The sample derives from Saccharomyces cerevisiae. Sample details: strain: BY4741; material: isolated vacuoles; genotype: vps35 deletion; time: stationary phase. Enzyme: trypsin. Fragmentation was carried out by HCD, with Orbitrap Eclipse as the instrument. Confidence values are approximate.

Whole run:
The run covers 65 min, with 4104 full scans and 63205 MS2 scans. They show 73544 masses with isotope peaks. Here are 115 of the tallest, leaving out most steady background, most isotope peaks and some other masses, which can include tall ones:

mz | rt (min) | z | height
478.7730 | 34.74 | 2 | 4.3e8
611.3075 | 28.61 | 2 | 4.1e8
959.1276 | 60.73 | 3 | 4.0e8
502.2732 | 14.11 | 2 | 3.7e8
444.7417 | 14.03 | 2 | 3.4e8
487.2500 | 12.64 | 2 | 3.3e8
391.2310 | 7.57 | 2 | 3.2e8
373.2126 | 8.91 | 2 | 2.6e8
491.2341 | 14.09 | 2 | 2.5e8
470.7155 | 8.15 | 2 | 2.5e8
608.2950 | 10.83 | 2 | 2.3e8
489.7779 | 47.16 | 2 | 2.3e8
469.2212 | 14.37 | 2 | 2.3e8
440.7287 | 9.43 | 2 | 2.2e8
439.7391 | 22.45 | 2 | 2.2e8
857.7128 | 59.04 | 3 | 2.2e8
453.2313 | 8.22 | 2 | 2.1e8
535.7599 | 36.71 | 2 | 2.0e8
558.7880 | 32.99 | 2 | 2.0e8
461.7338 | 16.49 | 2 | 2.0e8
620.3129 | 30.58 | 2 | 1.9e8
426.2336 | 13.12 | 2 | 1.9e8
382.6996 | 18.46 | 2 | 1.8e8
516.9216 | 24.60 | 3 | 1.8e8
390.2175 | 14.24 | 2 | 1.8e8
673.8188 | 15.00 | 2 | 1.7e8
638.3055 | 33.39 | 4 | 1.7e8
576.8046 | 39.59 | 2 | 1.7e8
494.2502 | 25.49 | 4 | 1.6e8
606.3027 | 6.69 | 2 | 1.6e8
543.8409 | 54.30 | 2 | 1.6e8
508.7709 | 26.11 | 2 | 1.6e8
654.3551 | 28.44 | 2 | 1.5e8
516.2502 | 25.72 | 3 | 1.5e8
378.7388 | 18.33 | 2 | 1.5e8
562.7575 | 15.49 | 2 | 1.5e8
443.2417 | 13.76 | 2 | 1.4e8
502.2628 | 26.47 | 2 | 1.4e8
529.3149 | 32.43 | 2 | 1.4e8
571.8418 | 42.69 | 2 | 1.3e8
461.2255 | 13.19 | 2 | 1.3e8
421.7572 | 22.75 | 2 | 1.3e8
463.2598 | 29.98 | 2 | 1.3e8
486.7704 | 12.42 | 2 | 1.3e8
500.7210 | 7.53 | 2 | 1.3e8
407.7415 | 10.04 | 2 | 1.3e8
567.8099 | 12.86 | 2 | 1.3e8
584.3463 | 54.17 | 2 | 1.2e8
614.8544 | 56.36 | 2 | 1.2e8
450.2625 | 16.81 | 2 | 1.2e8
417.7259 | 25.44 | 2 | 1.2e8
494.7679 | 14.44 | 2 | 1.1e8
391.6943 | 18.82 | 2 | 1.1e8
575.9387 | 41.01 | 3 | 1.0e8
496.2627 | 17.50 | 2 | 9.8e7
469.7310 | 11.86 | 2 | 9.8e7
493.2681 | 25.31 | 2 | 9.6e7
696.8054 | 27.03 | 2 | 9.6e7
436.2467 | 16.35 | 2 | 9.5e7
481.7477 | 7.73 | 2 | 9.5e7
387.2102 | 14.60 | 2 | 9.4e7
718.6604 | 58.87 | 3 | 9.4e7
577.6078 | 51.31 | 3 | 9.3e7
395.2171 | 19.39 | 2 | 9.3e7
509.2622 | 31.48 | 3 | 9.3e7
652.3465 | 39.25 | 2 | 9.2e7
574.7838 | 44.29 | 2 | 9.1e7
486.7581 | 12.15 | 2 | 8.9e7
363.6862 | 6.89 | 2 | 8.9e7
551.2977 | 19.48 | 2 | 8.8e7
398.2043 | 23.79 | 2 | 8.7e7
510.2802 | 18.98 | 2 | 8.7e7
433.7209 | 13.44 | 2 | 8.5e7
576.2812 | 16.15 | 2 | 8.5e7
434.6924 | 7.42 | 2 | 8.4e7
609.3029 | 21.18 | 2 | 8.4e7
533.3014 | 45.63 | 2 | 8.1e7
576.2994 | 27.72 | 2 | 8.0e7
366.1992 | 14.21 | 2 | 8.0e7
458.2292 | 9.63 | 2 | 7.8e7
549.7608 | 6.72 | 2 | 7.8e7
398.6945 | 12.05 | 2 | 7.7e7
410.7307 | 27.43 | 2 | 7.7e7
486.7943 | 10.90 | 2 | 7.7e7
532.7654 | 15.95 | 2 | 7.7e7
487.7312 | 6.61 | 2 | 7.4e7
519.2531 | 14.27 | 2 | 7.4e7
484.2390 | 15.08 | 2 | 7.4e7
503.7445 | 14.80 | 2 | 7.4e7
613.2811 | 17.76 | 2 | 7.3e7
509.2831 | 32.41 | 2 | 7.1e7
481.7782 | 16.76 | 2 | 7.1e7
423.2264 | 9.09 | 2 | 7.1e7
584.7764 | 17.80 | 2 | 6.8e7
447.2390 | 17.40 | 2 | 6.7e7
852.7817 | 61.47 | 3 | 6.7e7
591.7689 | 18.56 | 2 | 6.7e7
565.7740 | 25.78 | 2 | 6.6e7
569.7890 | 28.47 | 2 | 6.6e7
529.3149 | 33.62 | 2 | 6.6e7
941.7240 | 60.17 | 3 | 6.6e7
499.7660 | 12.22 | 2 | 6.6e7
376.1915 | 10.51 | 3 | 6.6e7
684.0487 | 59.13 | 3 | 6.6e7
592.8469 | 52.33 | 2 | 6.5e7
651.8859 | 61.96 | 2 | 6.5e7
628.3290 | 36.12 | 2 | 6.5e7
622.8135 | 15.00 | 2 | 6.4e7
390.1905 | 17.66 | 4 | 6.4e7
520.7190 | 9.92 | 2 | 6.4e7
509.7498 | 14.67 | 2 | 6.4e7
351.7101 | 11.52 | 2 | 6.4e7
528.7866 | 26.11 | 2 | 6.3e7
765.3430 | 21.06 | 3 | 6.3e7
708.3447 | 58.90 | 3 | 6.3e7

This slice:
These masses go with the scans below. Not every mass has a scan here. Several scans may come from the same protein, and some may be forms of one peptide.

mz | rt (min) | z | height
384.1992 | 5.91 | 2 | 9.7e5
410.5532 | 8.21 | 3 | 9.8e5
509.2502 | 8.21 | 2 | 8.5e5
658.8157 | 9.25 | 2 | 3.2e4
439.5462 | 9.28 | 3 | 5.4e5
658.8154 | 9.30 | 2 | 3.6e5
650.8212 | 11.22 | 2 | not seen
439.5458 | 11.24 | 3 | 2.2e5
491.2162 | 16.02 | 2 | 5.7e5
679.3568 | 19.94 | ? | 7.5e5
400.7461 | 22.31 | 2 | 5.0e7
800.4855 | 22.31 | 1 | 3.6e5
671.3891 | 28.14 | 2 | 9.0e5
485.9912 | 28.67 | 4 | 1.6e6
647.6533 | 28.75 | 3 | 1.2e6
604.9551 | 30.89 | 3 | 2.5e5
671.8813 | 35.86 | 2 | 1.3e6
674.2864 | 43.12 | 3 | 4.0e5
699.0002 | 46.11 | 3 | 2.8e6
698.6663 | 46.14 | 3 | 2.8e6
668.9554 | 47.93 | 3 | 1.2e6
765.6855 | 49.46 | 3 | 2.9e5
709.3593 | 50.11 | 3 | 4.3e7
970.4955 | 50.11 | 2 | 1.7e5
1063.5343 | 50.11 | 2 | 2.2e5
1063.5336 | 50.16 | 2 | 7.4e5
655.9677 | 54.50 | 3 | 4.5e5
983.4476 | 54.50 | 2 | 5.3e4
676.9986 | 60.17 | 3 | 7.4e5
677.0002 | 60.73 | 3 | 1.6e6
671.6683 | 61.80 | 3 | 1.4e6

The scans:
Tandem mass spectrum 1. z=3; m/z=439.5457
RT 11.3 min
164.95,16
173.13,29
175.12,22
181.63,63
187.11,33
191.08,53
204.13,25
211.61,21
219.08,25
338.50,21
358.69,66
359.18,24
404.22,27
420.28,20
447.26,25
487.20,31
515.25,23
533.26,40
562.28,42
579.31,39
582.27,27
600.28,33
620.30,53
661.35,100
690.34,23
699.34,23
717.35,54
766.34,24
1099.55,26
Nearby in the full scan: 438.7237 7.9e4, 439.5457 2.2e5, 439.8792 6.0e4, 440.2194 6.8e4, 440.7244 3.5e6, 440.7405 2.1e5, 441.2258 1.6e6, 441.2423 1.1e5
Candidates:
* M[Oxidation]THTLPSEQTR | 99%
From: Repressible alkaline phosphatase (PHO8, P11491)
Fragment annotation:
y1: 175.12
y6(2+): 359.18
y3: 404.22
b4: 487.20
y4-H2O: 515.25
y4: 533.26
b5-H2O: 582.27
b5: 600.28
y5: 620.30
y6-H2O: 699.34
y6: 717.35

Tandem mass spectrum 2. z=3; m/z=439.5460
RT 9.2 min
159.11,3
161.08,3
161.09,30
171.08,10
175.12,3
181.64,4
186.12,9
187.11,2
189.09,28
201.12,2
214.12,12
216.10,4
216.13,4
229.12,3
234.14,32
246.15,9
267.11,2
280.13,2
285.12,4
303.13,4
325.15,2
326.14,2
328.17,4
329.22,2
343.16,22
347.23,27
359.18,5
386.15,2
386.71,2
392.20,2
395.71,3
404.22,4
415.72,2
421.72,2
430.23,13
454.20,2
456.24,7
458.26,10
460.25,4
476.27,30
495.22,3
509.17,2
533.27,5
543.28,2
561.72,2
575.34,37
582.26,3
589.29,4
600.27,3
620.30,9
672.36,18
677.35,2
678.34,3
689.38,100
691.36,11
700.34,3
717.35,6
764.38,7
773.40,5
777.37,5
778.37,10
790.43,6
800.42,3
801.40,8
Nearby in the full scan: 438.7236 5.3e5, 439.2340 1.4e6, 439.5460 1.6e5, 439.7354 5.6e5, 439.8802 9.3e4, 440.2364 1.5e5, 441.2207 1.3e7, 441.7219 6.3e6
Same precursor as scan 1, but 2 min earlier. Shared peaks include scan 1's b5, y1, y3, y4, y5, y6 and y6(2+).
Candidates:
* M[Oxidation]THTLPSEQTR | 90%
From: Repressible alkaline phosphatase (PHO8, P11491)
Fragment annotation:
y1: 175.12
y6(2+): 359.18
b3: 386.15
y3: 404.22
y7(2+): 415.72
y4: 533.27
b5-H2O: 582.26
b5: 600.27
y5: 620.30
y6: 717.35

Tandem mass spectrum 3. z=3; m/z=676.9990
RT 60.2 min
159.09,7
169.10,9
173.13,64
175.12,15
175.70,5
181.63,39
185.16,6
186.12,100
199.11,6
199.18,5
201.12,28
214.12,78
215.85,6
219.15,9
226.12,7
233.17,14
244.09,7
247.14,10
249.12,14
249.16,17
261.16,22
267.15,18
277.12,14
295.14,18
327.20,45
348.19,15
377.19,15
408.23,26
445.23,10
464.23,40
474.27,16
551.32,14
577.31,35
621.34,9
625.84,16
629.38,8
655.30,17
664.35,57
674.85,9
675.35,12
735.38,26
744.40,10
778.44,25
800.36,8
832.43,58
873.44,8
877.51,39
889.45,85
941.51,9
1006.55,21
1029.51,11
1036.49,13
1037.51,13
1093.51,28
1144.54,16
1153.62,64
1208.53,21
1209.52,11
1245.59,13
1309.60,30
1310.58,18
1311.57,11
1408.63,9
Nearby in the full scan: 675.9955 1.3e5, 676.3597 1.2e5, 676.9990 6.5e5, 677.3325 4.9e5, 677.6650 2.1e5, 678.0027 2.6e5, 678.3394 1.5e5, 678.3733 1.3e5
Candidates:
* NVIFFVTDGM[Oxidation]GPASLSMAR | 99%
From: Repressible alkaline phosphatase (PHO8, P11491)
Fragment annotation:
internal PA: 169.10
internal VT-CO: 173.13
y1: 175.12
a2: 186.12
internal VT: 201.12
b2: 214.12
internal FV-CO: 219.15
internal GPA: 226.12
internal IF-CO: 233.17
internal FV: 247.14
internal IF: 261.16
internal FF-CO: 267.15
internal FF: 295.14
b3: 327.20
internal FVT: 348.19
y3: 377.19
internal IFF: 408.23
y9(2+): 445.23
y4: 464.23
b4: 474.27
y5: 577.31
b5: 621.34
y13(2+): 655.30
y6: 664.35
y7: 735.38
y8: 832.43
y9: 889.45
y11-CH4SO: 1029.51
y10: 1036.49
y10+i: 1037.51
y11: 1093.51
y12-CH4SO: 1144.54
y12: 1208.53
y13-CH4SO: 1245.59
y13: 1309.60

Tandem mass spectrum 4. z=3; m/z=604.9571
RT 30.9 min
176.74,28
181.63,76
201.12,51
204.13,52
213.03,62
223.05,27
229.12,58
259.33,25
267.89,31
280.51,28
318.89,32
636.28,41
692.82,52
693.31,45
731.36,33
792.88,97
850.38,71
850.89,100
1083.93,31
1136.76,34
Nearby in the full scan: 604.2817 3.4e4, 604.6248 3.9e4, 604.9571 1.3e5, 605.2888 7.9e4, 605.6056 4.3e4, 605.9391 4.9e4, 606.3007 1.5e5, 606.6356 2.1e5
Candidates:
* IDSIIHEHEAYWN[Deamidated]GK | 75%
From: Uncharacterized glycosyl hydrolase YBR056W (YBR056W, P38081), if the peptide is right
Fragment annotation:
a2: 201.12
y2: 204.13
b2: 229.12
y10(2+): 636.28
y11(2+): 692.82
y13(2+): 792.88
y14(2+): 850.38
y14(2+)+i: 850.89

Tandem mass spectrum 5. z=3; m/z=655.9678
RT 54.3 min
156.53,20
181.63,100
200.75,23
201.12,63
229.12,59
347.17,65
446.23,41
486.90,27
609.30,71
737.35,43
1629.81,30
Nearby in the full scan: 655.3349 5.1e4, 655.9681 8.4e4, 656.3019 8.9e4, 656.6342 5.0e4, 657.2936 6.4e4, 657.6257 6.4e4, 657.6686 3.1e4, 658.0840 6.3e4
Candidates:
* DLIDEAQSNGWQYVGDR | 90%
From: Repressible alkaline phosphatase (PHO8, P11491)
Fragment annotation:
a2: 201.12
b2: 229.12
y3: 347.17
y4: 446.23
y5: 609.30
y6: 737.35

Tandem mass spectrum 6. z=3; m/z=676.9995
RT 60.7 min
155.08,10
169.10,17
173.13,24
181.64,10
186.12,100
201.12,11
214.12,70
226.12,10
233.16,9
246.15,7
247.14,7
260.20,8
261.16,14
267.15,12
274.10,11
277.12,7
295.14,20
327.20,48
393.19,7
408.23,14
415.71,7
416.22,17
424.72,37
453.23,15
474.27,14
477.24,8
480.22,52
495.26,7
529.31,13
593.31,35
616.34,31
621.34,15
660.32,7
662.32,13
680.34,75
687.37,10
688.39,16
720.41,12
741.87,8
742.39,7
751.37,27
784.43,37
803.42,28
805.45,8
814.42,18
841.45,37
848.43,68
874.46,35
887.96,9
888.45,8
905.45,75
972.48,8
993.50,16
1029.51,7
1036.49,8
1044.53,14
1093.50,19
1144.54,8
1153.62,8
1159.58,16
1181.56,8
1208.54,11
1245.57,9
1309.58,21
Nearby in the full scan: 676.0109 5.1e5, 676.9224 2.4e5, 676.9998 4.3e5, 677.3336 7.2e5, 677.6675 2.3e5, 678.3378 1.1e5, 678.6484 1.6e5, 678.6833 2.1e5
The same precursor as scan 3 and at about the same time. A modification may sit on another residue here, which would move the fragments between the two sites. The peaks in common include scan 3's b2, b3, b4, b5, y10, y11, y12 and y13.
Candidates:
* NVIFFVTDGMGPASLSM[Oxidation]AR | 99%
From: Repressible alkaline phosphatase (PHO8, P11491)
Fragment annotation:
internal GP: 155.08
internal PA: 169.10
internal VT-CO: 173.13
a2: 186.12
internal VT: 201.12
b2: 214.12
internal GPA: 226.12
internal IF-CO: 233.16
y2: 246.15
internal FV: 247.14
internal IF: 261.16
internal FF-CO: 267.15
internal TDG: 274.10
internal FF: 295.14
b3: 327.20
y3: 393.19
internal IFF: 408.23
y8-H2O(2+): 415.71
y4-CH4SO: 416.22
y8(2+): 424.72
y9(2+): 453.23
b4: 474.27
y4: 480.22
internal FFVT: 495.26
y5-CH4SO: 529.31
y5: 593.31
y6-CH4SO: 616.34
b5: 621.34
y6: 680.34
y7-CH4SO: 687.37
b6: 720.41
y7: 751.37
y8-CH4SO: 784.43
y9-CH4SO: 841.45
y8: 848.43
y9: 905.45
b9: 993.50
y11-CH4SO: 1029.51
y10: 1036.49
y11: 1093.50
y12-CH4SO: 1144.54
b11: 1181.56
y12: 1208.54
y13: 1309.58

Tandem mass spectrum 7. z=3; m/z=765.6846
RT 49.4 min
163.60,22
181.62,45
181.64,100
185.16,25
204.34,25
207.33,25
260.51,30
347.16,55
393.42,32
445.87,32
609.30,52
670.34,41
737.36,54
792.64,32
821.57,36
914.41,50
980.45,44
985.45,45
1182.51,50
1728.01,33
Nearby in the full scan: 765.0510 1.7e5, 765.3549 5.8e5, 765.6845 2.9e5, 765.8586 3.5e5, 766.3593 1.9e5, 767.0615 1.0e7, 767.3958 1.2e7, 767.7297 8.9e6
Candidates:
* DGRDLIDEAQSNGWQYVGDR at M+1 | 65%
* DGRDLIDEAQSN[Deamidated]GWQYVGDR | 20%
From: Repressible alkaline phosphatase (PHO8, P11491)
Fragment annotation under the best match:
y3: 347.16
y5: 609.30
b6: 670.34
y6: 737.36
b8: 914.41
y8: 980.45
b9: 985.45

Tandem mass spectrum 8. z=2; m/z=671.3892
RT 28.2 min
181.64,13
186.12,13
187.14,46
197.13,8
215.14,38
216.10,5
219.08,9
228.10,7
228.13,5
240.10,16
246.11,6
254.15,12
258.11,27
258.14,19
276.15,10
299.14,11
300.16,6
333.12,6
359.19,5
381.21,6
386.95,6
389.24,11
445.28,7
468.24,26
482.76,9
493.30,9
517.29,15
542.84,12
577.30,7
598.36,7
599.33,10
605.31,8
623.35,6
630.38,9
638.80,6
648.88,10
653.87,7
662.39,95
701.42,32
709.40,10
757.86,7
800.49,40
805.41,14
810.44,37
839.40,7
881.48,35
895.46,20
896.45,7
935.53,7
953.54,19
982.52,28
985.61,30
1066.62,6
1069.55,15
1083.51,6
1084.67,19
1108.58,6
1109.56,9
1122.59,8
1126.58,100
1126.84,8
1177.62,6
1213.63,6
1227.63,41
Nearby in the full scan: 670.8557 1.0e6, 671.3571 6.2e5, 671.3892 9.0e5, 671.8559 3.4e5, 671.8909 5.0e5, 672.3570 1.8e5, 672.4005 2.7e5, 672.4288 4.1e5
Candidates:
* EQVK[Carbamidomethyl]VALGALEK | 90%
From: Repressible alkaline phosphatase (PHO8, P11491)
Fragment annotation:
b2-H2O: 240.10
b2: 258.11
y2-H2O: 258.14
y2: 276.15
y3: 389.24
y9(2+): 493.30
y5: 517.29
y10(2+): 542.84
y11-NH3(2+): 598.36
b5-H2O: 623.35
y6: 630.38
p-H2O(2+): 662.39
y7: 701.42
y8: 800.49
b9-H2O: 935.53
b9: 953.54
y9: 985.61
b10: 1066.62
y10: 1084.67

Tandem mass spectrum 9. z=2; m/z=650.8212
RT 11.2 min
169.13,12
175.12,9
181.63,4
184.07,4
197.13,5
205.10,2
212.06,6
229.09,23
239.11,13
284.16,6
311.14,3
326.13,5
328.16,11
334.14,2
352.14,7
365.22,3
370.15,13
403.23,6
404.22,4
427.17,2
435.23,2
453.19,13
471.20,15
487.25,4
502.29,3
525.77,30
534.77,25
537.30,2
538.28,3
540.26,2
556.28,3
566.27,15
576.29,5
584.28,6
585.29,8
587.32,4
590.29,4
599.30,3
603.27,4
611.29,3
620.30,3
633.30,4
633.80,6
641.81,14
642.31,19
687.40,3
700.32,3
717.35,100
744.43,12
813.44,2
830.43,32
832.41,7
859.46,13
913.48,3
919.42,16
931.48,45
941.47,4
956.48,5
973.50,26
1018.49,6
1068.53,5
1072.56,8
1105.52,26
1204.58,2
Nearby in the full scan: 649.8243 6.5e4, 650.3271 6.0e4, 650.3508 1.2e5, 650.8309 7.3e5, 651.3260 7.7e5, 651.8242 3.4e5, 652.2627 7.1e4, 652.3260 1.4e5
Compared with scan 1, this peptide measures about 15.99 Da lighter. The peaks in common include that scan's y1, y3, y5 and y6. Moved by the same mass: that scan's b4 to 471.20, b5 to 584.28.
Candidates:
* MTHTLPSEQTR | 90%
From: Repressible alkaline phosphatase (PHO8, P11491)
Fragment annotation:
y1: 175.12
a2: 205.10
internal TH: 239.11
b3-H2O: 352.14
b3: 370.15
y3: 404.22
b4-H2O: 453.19
b4: 471.20
y9-H2O(2+): 525.77
y9(2+): 534.77
b5-H2O: 566.27
y10-H2O(2+): 576.29
b5: 584.28
y10(2+): 585.29
y5-NH3: 603.27
y5: 620.30
p-H2O(2+): 641.81
p-H2O(2+)+i: 642.31
y6-NH3: 700.32
y6: 717.35
y7: 830.43
y8: 931.48
y9: 1068.53

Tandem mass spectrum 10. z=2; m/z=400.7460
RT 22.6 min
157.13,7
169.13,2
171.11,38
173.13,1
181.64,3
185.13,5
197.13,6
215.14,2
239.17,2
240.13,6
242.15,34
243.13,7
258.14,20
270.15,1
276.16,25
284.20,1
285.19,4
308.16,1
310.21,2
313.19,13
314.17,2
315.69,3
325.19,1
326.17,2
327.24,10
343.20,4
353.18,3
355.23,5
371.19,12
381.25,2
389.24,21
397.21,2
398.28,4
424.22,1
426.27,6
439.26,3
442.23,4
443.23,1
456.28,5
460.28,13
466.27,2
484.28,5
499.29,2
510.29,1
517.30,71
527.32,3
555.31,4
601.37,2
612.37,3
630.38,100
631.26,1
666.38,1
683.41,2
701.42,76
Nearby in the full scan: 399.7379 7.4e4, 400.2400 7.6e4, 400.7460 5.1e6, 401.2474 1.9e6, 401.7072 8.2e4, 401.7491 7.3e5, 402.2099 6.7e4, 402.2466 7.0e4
Relative to scan 8, this peptide measures about 541.29 Da lighter. Shared peaks include scan 8's y2, y3, y5, y6 and y7.
Candidates:
* VALGALEK | 99%
From: Repressible alkaline phosphatase (PHO8, P11491)
Fragment annotation:
internal AL-CO: 157.13
b2: 171.11
internal AL: 185.13
internal LE-CO: 215.14
internal ALG: 242.15
internal LE: 243.13
y2-H2O: 258.14
y2: 276.16
b3: 284.20
internal ALGA: 313.19
internal ALE: 314.17
y6(2+): 315.69
internal LGAL: 355.23
internal GALE: 371.19
y3: 389.24
y4: 460.28
y5-H2O: 499.29
y5: 517.30
y6-H2O: 612.37
y6: 630.38
y7-H2O: 683.41
y7: 701.42

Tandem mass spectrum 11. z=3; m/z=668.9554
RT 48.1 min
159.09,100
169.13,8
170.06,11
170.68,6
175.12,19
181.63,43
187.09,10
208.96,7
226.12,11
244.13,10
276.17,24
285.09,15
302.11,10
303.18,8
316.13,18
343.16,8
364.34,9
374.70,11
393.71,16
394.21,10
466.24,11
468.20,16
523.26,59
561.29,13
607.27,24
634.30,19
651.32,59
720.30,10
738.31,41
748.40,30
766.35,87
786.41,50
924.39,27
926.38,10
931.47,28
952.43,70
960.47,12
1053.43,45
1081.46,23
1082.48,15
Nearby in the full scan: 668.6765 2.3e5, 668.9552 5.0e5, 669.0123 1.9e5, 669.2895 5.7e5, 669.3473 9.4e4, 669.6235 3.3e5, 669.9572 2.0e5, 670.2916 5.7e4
Candidates:
* KDSEFMWEWDQGYQR | 99%
From: Uncharacterized glycosyl hydrolase YBR056W (YBR056W, P38081)
Fragment annotation:
imm. W: 159.09
y1: 175.12
b2-H2O: 226.12
b2: 244.13
internal WD: 302.11
y2: 303.18
internal WE: 316.13
y3: 466.24
y7-NH3(2+): 468.20
y4: 523.26
b5: 607.27
y5-NH3: 634.30
y5: 651.32
b6-H2O: 720.30
b6: 738.31
y6: 766.35
b7: 924.39
y7: 952.43
b8: 1053.43
y8: 1081.46
Likely co-fragmented peptide: YVGIHDFVISSPQGLDTR, charge 3, m/z 668.67; its peaks: y2 276.17, y5 561.29, y7 786.41, b8 931.47, y9 960.47

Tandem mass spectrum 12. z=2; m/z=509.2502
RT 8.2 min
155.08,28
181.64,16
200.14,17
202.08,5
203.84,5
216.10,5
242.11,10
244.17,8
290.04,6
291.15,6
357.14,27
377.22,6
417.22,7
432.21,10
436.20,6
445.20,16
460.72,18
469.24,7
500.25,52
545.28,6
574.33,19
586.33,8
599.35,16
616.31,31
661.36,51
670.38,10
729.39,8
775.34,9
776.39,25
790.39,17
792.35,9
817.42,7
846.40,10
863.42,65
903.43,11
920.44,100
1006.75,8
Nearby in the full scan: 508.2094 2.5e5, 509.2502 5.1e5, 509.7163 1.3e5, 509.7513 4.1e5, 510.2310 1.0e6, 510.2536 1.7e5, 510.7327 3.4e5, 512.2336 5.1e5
Candidates:
* PGSDSSSRPK | 99%
From: Repressible alkaline phosphatase (PHO8, P11491)
Fragment annotation:
b2: 155.08
b3: 242.11
y2: 244.17
b4: 357.14
y8(2+): 432.21
b9(2+): 436.20
y9(2+): 460.72
p-H2O(2+): 500.25
y5: 574.33
y6: 661.36
y7: 776.39
y8-NH3: 846.40
y8: 863.42
y9: 920.44

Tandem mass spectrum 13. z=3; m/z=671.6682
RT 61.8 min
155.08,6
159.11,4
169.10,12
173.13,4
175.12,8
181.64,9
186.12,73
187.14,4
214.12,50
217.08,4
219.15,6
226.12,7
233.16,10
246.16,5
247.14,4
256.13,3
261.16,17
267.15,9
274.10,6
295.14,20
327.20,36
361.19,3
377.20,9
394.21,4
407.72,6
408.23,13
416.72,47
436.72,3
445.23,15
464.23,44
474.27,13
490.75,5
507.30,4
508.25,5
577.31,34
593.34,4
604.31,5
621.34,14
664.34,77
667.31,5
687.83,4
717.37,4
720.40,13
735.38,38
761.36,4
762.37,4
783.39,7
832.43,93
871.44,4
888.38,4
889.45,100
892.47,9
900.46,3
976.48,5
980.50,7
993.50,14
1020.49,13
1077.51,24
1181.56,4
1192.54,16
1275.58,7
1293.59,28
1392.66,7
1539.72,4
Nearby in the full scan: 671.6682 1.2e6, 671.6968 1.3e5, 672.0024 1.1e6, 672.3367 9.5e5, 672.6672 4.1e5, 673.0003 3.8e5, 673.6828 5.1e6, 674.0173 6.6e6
Against scan 3, this peptide measures about 15.99 Da lighter. The peaks in common include scan 3's y3, y4, y5, y6, y7, y8, y9 and y9(2+). Shifted by that mass: that scan's y10 to 1020.49, y11 to 1077.51, y12 to 1192.54, y13 to 1293.59.
Candidates:
* NVIFFVTDGMGPASLSMAR | 99%
From: Repressible alkaline phosphatase (PHO8, P11491)
Fragment annotation:
internal GP: 155.08
internal PA: 169.10
y1: 175.12
a2: 186.12
b2: 214.12
internal TD: 217.08
internal FV-CO: 219.15
internal GPA: 226.12
internal IF-CO: 233.16
y2: 246.16
internal FV: 247.14
internal PAS: 256.13
internal IF: 261.16
internal FF-CO: 267.15
internal TDG: 274.10
internal FF: 295.14
b3: 327.20
y3: 377.20
internal FFV: 394.21
y8-H2O(2+): 407.72
internal IFF: 408.23
y8(2+): 416.72
y9(2+): 445.23
y4: 464.23
b4: 474.27
internal VIFF: 507.30
y5: 577.31
a5: 593.34
b5-NH3: 604.31
b5: 621.34
y6: 664.34
y14-H2O(2+): 687.83
y7-H2O: 717.37
b6: 720.40
y7: 735.38
y15-H2O(2+): 761.36
y8: 832.43
y9-H2O: 871.44
y9: 889.45
b9-NH3: 976.48
b9: 993.50
y10: 1020.49
y11: 1077.51
b11: 1181.56
y12: 1192.54
y13-H2O: 1275.58
y13: 1293.59
y14: 1392.66
y15: 1539.72

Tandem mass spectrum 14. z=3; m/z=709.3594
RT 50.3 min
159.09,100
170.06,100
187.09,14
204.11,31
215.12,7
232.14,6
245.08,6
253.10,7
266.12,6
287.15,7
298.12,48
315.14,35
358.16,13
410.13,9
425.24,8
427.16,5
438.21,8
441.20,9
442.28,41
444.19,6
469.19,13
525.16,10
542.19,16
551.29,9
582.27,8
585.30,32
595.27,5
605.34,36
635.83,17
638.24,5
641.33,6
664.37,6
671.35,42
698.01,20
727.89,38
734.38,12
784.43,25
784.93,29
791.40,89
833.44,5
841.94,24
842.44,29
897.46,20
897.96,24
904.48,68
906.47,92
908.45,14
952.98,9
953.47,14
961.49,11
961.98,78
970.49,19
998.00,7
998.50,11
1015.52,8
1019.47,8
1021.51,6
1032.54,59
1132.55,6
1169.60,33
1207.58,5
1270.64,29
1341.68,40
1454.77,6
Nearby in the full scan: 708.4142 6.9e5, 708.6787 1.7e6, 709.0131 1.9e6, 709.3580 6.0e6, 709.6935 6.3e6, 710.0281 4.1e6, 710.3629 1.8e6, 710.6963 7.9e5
Candidates:
* WQEDLIATHQLGEYPLGR | 99%
From: Repressible alkaline phosphatase (PHO8, P11491)
Fragment annotation:
imm. W: 159.09
y2: 232.14
internal ED: 245.08
internal HQ: 266.12
a2: 287.15
b2-NH3: 298.12
b2: 315.14
internal EDL: 358.16
y4-NH3: 425.24
b3-NH3: 427.16
internal ATHQ: 438.21
y4: 442.28
b3: 444.19
b4-NH3: 542.19
y10(2+): 585.30
y5: 605.34
y11(2+): 635.83
y12(2+): 671.35
y13(2+): 727.89
y6: 734.38
y14(2+): 784.43
y14(2+)+i: 784.93
y7: 791.40
y15-NH3(2+): 833.44
y15(2+): 841.94
y15(2+)+i: 842.44
y16-H2O(2+): 897.46
y16-NH3(2+): 897.96
y8: 904.48
y16(2+): 906.47
y17-H2O(2+): 961.49
y17-NH3(2+): 961.98
y17(2+): 970.49
y9-NH3: 1015.52
y9: 1032.54
y10: 1169.60
y11: 1270.64
y12: 1341.68
y13: 1454.77

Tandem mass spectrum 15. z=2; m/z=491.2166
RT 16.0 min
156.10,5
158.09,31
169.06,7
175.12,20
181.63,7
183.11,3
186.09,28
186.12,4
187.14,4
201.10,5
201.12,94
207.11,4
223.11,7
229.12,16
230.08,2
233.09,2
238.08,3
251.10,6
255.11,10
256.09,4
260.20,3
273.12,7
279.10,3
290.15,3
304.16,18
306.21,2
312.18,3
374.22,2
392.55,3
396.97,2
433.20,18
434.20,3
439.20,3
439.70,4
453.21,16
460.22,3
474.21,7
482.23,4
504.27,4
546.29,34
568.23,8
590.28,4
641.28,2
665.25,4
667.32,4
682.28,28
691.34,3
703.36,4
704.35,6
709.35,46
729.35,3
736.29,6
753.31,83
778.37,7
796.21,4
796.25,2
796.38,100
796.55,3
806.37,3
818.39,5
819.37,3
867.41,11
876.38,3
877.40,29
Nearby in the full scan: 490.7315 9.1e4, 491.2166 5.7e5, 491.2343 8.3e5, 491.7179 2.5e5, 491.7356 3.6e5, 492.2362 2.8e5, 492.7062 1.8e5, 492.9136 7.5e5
Candidates:
* DIANDYDR | 99%
From: Regulatory protein PHO2 (PHO2, P07269)
Fragment annotation:
y1-NH3: 158.09
y1: 175.12
a2: 201.12
b2: 229.12
internal ND: 230.08
internal DY-CO: 251.10
y2-NH3: 273.12
internal DY: 279.10
y2: 290.15
y3: 453.21
y4: 568.23
y5-NH3: 665.25
y5: 682.28
y6-NH3: 736.29
y6: 753.31
Likely co-fragmented peptide: NASYLEER, charge 2, m/z 491.23; its peaks: b2 186.09, y2 304.16, y3 433.20, y4 546.29, y5 709.35, y6 796.38, y7 867.41

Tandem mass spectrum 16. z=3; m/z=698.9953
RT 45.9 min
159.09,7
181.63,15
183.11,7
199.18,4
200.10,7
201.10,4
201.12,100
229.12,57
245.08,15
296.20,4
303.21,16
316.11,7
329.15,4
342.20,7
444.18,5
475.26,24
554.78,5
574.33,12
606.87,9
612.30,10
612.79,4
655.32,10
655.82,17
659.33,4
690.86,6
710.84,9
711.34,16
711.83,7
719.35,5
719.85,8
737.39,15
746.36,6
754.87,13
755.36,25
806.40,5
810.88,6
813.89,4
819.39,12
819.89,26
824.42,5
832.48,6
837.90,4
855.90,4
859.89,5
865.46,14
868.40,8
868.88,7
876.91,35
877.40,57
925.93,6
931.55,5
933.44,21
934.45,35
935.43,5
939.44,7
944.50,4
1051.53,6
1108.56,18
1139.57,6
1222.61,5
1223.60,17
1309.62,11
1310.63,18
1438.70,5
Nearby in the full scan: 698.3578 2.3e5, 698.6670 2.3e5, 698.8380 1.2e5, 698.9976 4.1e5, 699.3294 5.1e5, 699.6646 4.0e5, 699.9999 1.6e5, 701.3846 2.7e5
Candidates:
* DLIDEAQSN[Deamidated]GWQYVGDRK | 99%
From: Repressible alkaline phosphatase (PHO8, P11491)
Fragment annotation:
imm. W: 159.09
internal AQ: 200.10
a2: 201.12
b2: 229.12
internal DE: 245.08
y2: 303.21
internal DEA: 316.11
internal EAQ: 329.15
b3: 342.20
internal DEAQ: 444.18
y4: 475.26
y9(2+): 554.78
y5: 574.33
y10(2+): 612.30
y11(2+): 655.82
y12-H2O(2+): 710.84
y12-NH3(2+): 711.34
y12(2+): 719.85
y6: 737.39
y13-H2O(2+): 746.36
y13(2+): 755.36
y14-H2O(2+): 810.88
y14(2+): 819.89
y7: 865.46
y15-H2O(2+): 868.40
y15-NH3(2+): 868.88
y15(2+): 877.40
y8: 1051.53
y9: 1108.56
y10: 1223.60
y11: 1310.63
y12: 1438.70

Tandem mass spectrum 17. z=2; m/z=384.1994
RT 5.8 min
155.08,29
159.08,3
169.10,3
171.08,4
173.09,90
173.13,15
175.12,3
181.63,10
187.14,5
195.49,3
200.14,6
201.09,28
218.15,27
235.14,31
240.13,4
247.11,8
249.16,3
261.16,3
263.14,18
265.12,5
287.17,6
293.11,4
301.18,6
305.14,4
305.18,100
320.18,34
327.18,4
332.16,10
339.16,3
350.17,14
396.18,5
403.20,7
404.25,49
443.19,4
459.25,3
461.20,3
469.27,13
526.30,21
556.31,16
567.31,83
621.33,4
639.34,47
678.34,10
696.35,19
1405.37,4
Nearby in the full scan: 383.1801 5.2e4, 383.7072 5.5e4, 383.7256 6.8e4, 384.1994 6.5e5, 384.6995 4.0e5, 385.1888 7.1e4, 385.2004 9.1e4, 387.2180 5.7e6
Candidates:
* AEYVSAK | 99%
From: Uncharacterized glycosyl hydrolase YBR056W (YBR056W, P38081)
Fragment annotation:
internal SA: 159.08
a2: 173.09
y2-H2O: 200.14
b2: 201.09
y2: 218.15
internal YV-CO: 235.14
internal YV: 263.14
internal EY-CO: 265.12
y3-H2O: 287.17
internal EY: 293.11
y3: 305.18
internal YVS-H2O: 332.16
internal YVS: 350.17
y4: 404.25
y5: 567.31
y6-H2O: 678.34
y6: 696.35

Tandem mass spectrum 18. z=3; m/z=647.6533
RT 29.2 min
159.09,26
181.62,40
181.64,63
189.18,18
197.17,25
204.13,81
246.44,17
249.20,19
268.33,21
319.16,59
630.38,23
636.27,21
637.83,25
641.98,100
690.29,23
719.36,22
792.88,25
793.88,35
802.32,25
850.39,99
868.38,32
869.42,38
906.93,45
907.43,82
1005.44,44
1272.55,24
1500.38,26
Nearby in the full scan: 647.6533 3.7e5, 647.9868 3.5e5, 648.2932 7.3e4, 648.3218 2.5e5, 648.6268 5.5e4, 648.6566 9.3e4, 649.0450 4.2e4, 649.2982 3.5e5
Candidates:
* KIDSIIHEHEAYWN[Deamidated]GK | 99%
From: Uncharacterized glycosyl hydrolase YBR056W (YBR056W, P38081)
Fragment annotation:
imm. W: 159.09
y2: 204.13
y3: 319.16
y10(2+): 636.27
p-NH3(3+): 641.98
y13(2+): 792.88
y14(2+): 850.39
y7: 868.38
b14(2+): 869.42
y15(2+): 906.93
y15(2+)+i: 907.43
y8: 1005.44

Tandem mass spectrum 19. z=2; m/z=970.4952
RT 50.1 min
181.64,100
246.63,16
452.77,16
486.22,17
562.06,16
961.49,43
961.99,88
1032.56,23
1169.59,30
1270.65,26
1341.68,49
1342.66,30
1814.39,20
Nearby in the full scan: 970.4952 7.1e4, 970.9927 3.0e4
Relative to scan 14, the neutral mass is about 186.08 Da lighter. The two peak together, so the shorter may have broken off the longer in the ion source. The peaks in common include that scan's y9, y10, y11 and y12.
Candidates:
* QEDLIATHQLGEYPLGR | 90%
From: Repressible alkaline phosphatase (PHO8, P11491)
Fragment annotation:
b4: 486.22
p-H2O(2+): 961.49
p-NH3(2+): 961.99
y9: 1032.56
y10: 1169.59
y11: 1270.65
y12: 1341.68

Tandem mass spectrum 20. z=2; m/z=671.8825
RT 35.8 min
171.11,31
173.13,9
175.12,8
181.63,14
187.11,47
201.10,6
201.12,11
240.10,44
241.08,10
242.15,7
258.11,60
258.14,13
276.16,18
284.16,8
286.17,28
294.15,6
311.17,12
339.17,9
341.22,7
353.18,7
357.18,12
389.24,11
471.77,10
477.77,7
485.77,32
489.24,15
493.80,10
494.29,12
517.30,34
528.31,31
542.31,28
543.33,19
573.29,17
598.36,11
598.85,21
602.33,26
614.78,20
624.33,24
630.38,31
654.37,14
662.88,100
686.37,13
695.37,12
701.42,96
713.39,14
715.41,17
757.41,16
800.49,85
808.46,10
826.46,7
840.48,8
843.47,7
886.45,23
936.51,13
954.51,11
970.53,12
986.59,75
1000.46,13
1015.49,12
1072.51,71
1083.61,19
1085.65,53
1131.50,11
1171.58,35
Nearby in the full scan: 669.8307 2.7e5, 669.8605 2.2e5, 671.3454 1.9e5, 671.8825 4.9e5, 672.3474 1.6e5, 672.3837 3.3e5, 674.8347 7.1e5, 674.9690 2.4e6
Compared with scan 8, this peptide measures about 0.99 Da heavier. The peaks in common include that scan's b2, y2, y3, y5, y6, y7 and y8. Moved by the same mass, divided by the ion's charge: scan 8's b9 to 954.51, y9 to 986.59, y9(2+) to 493.80, y10 to 1085.65, y10(2+) to 543.33.
Candidates:
* EQVK[Carboxymethyl]VALGALEK | 75%
From: Repressible alkaline phosphatase (PHO8, P11491), if the peptide is right
Fragment annotation:
internal VA: 171.11
b2-H2O: 240.10
b2-NH3: 241.08
internal ALG: 242.15
b2: 258.11
y2-H2O: 258.14
y2: 276.16
internal VK[Carboxymethyl]: 286.17
b3-H2O: 339.17
internal VALG: 341.22
b3: 357.18
y3: 389.24
b9(2+): 477.77
y9(2+): 493.80
y5: 517.30
y10(2+): 543.33
y11-H2O(2+): 598.36
y11-NH3(2+): 598.85
b5-H2O: 624.33
y6: 630.38
p-H2O(2+): 662.88
b6-H2O: 695.37
y7: 701.42
b6: 713.39
y8: 800.49
b7-H2O: 808.46
b7: 826.46
b9-H2O: 936.51
b9: 954.51
y9: 986.59
y10: 1085.65

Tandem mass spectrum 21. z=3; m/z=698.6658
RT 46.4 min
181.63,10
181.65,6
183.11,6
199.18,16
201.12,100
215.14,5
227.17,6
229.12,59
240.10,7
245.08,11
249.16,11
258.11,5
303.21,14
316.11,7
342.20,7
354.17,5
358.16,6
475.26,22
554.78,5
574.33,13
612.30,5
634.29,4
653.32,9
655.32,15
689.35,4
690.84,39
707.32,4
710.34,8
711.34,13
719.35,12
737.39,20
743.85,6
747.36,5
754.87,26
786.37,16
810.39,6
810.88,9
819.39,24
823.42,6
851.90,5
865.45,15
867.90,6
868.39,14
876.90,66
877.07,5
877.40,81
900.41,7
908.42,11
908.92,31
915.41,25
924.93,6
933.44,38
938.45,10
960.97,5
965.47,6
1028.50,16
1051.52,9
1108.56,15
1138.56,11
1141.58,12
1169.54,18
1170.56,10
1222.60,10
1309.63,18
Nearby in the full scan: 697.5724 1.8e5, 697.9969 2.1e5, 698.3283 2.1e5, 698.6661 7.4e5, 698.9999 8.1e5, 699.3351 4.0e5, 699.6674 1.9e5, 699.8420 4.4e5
Compared with scan 16, this peptide measures about 0.99 Da lighter. The peaks in common include scan 16's y2, y4, y5, y6, y7, y8, y9 and y9(2+). Moved by the same mass, divided by the ion's charge: scan 16's y10 to 1222.60, y11 to 1309.63, y11(2+) to 655.32, y12(2+) to 719.35, y13(2+) to 754.87.
Candidates:
* DLIDEAQSNGWQYVGDRK | 99%
From: Repressible alkaline phosphatase (PHO8, P11491)
Fragment annotation:
internal LI-CO: 199.18
a2: 201.12
internal LI: 227.17
b2: 229.12
internal DE: 245.08
y2: 303.21
internal DEA: 316.11
b3: 342.20
internal IDE: 358.16
y4: 475.26
y9(2+): 554.78
y5: 574.33
y11(2+): 655.32
y12-H2O(2+): 710.34
y12(2+): 719.35
y6: 737.39
y13(2+): 754.87
y14-H2O(2+): 810.39
y14-NH3(2+): 810.88
y14(2+): 819.39
y7: 865.45
y15-H2O(2+): 867.90
y15-NH3(2+): 868.39
y15(2+): 876.90
y15(2+)+i: 877.40
y16-NH3(2+): 924.93
y16(2+): 933.44
y8: 1051.52
y9: 1108.56
y10: 1222.60
y11: 1309.63

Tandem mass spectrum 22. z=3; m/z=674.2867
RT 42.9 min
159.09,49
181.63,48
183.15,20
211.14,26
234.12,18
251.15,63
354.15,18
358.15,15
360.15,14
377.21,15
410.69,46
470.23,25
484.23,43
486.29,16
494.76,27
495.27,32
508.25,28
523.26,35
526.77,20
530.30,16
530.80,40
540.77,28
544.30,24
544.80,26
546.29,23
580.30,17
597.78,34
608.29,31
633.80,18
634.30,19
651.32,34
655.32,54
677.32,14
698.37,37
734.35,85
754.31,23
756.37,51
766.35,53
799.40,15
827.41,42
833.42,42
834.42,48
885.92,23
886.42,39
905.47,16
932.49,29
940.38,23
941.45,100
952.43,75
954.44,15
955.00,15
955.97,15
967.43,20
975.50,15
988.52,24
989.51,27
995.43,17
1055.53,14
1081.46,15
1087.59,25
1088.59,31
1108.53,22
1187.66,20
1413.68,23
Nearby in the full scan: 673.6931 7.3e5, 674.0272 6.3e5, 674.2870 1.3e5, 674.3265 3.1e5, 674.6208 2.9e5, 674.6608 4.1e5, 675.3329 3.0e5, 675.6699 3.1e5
Relative to scan 11, the neutral mass is about 15.99 Da heavier. The peaks in common include that scan's y4, y5, y6, y7 and y8. Shifted by that mass: scan 11's b6 to 754.31, b7 to 940.38.
Candidates:
* KDSEFM[Oxidation]WEWDQGYQR | 90%
From: Uncharacterized glycosyl hydrolase YBR056W (YBR056W, P38081)
Fragment annotation:
imm. W: 159.09
y4: 523.26
y5-NH3: 634.30
y5: 651.32
b6: 754.31
y6: 766.35
b7: 940.38
y7: 952.43
y8: 1081.46
Likely co-fragmented peptide: LHYGHPDFINATFMTTR, charge 3, m/z 674.33; its peaks: b2 251.15, y3 377.21, y4 508.25, b5 608.29, y5 655.32, y6 756.37, y7 827.41, y8 941.45, y12 1413.68

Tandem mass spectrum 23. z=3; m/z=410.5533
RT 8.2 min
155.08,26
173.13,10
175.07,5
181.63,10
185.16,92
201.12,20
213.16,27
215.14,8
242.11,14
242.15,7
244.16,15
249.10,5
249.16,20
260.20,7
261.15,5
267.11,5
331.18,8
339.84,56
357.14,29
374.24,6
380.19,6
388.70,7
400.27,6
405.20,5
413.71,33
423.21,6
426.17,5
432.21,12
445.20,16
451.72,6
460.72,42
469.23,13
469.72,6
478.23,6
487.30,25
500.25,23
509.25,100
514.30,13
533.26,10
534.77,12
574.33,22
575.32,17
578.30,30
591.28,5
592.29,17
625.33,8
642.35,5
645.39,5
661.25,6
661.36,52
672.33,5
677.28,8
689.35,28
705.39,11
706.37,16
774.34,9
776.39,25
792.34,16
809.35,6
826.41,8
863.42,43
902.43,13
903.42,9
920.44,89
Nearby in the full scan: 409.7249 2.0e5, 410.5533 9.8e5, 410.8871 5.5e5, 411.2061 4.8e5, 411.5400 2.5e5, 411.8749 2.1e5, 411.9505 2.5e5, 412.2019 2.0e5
Relative to scan 12, this peptide measures about 212.15 Da heavier. The two peak together, so the shorter may have broken off the longer in the ion source. Recurring here: that scan's y2, y5, y6, y7, y8, y8(2+), y9 and y9(2+).
Candidates:
* LVPGSDSSSRPK | 99%
From: Repressible alkaline phosphatase (PHO8, P11491)
Fragment annotation:
internal PG: 155.08
internal SS: 175.07
a2: 185.16
b2: 213.16
internal PGS: 242.11
y2: 244.16
y6(2+): 331.18
y10(3+): 339.84
internal PGSD: 357.14
y7(2+): 388.70
y3: 400.27
y8-H2O(2+): 423.21
y8(2+): 432.21
y9-H2O(2+): 451.72
y9(2+): 460.72
y4: 487.30
y10-H2O(2+): 500.25
y10(2+): 509.25
y5: 574.33
y6: 661.36
y7: 776.39
y8: 863.42
y9-H2O: 902.43
y9-NH3: 903.42
y9: 920.44

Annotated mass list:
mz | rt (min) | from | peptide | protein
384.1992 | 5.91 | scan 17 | AEYVSAK | YBR056W
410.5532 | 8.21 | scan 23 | LVPGSDSSSRPK | PHO8
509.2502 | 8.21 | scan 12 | PGSDSSSRPK | PHO8
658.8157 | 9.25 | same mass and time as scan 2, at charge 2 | M[Oxidation]THTLPSEQTR | PHO8
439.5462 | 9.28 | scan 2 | M[Oxidation]THTLPSEQTR | PHO8
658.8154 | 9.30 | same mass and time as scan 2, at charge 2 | M[Oxidation]THTLPSEQTR | PHO8
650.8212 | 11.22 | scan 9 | MTHTLPSEQTR | PHO8
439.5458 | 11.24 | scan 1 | M[Oxidation]THTLPSEQTR | PHO8
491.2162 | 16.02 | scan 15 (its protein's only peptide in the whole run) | DIANDYDR | PHO2 (rests on one peptide)
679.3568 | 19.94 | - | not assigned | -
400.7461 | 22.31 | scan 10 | VALGALEK | PHO8
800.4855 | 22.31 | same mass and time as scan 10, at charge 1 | VALGALEK | PHO8
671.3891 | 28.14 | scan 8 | EQVK[Carbamidomethyl]VALGALEK | PHO8
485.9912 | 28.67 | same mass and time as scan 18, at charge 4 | KIDSIIHEHEAYWN[Deamidated]GK | YBR056W
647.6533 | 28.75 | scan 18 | KIDSIIHEHEAYWN[Deamidated]GK | YBR056W
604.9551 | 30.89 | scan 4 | IDSIIHEHEAYWN[Deamidated]GK (uncertain) | YBR056W, if the peptide is right
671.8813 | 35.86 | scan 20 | EQVK[Carboxymethyl]VALGALEK (uncertain) | PHO8, if the peptide is right
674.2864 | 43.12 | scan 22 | KDSEFM[Oxidation]WEWDQGYQR | YBR056W
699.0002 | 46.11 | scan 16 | DLIDEAQSN[Deamidated]GWQYVGDRK | PHO8
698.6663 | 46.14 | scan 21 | DLIDEAQSNGWQYVGDRK | PHO8
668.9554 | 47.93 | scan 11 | KDSEFMWEWDQGYQR | YBR056W
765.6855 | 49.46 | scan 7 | DGRDLIDEAQSNGWQYVGDR at M+1 (uncertain) | PHO8
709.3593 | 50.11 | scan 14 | WQEDLIATHQLGEYPLGR | PHO8
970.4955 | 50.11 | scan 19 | QEDLIATHQLGEYPLGR | PHO8
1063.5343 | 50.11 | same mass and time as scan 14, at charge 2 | WQEDLIATHQLGEYPLGR | PHO8
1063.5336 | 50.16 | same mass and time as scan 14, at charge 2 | WQEDLIATHQLGEYPLGR | PHO8
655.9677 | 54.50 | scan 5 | DLIDEAQSNGWQYVGDR | PHO8
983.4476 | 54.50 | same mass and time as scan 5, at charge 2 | DLIDEAQSNGWQYVGDR | PHO8
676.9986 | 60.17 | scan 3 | NVIFFVTDGM[Oxidation]GPASLSMAR | PHO8
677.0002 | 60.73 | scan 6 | NVIFFVTDGMGPASLSM[Oxidation]AR | PHO8
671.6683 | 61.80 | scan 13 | NVIFFVTDGMGPASLSMAR | PHO8

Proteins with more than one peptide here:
- Scans 1, 2, 3, 5, 6, 7, 8, 9, 10, 12, 13, 14, 16, 19, 21 and 23: 11 peptides of Repressible alkaline phosphatase (PHO8, P11491). These scans cover residues 2-24, 68-86, 188-205, 236-256 and 298-309 of its 566 residues. Scan 20 may belong here too.
- Scans 11, 17, 18 and 22: 3 peptides of Uncharacterized glycosyl hydrolase YBR056W (YBR056W, P38081). These scans cover residues 414-429 and 472-493 of its 501 residues. Scan 4 may belong here too.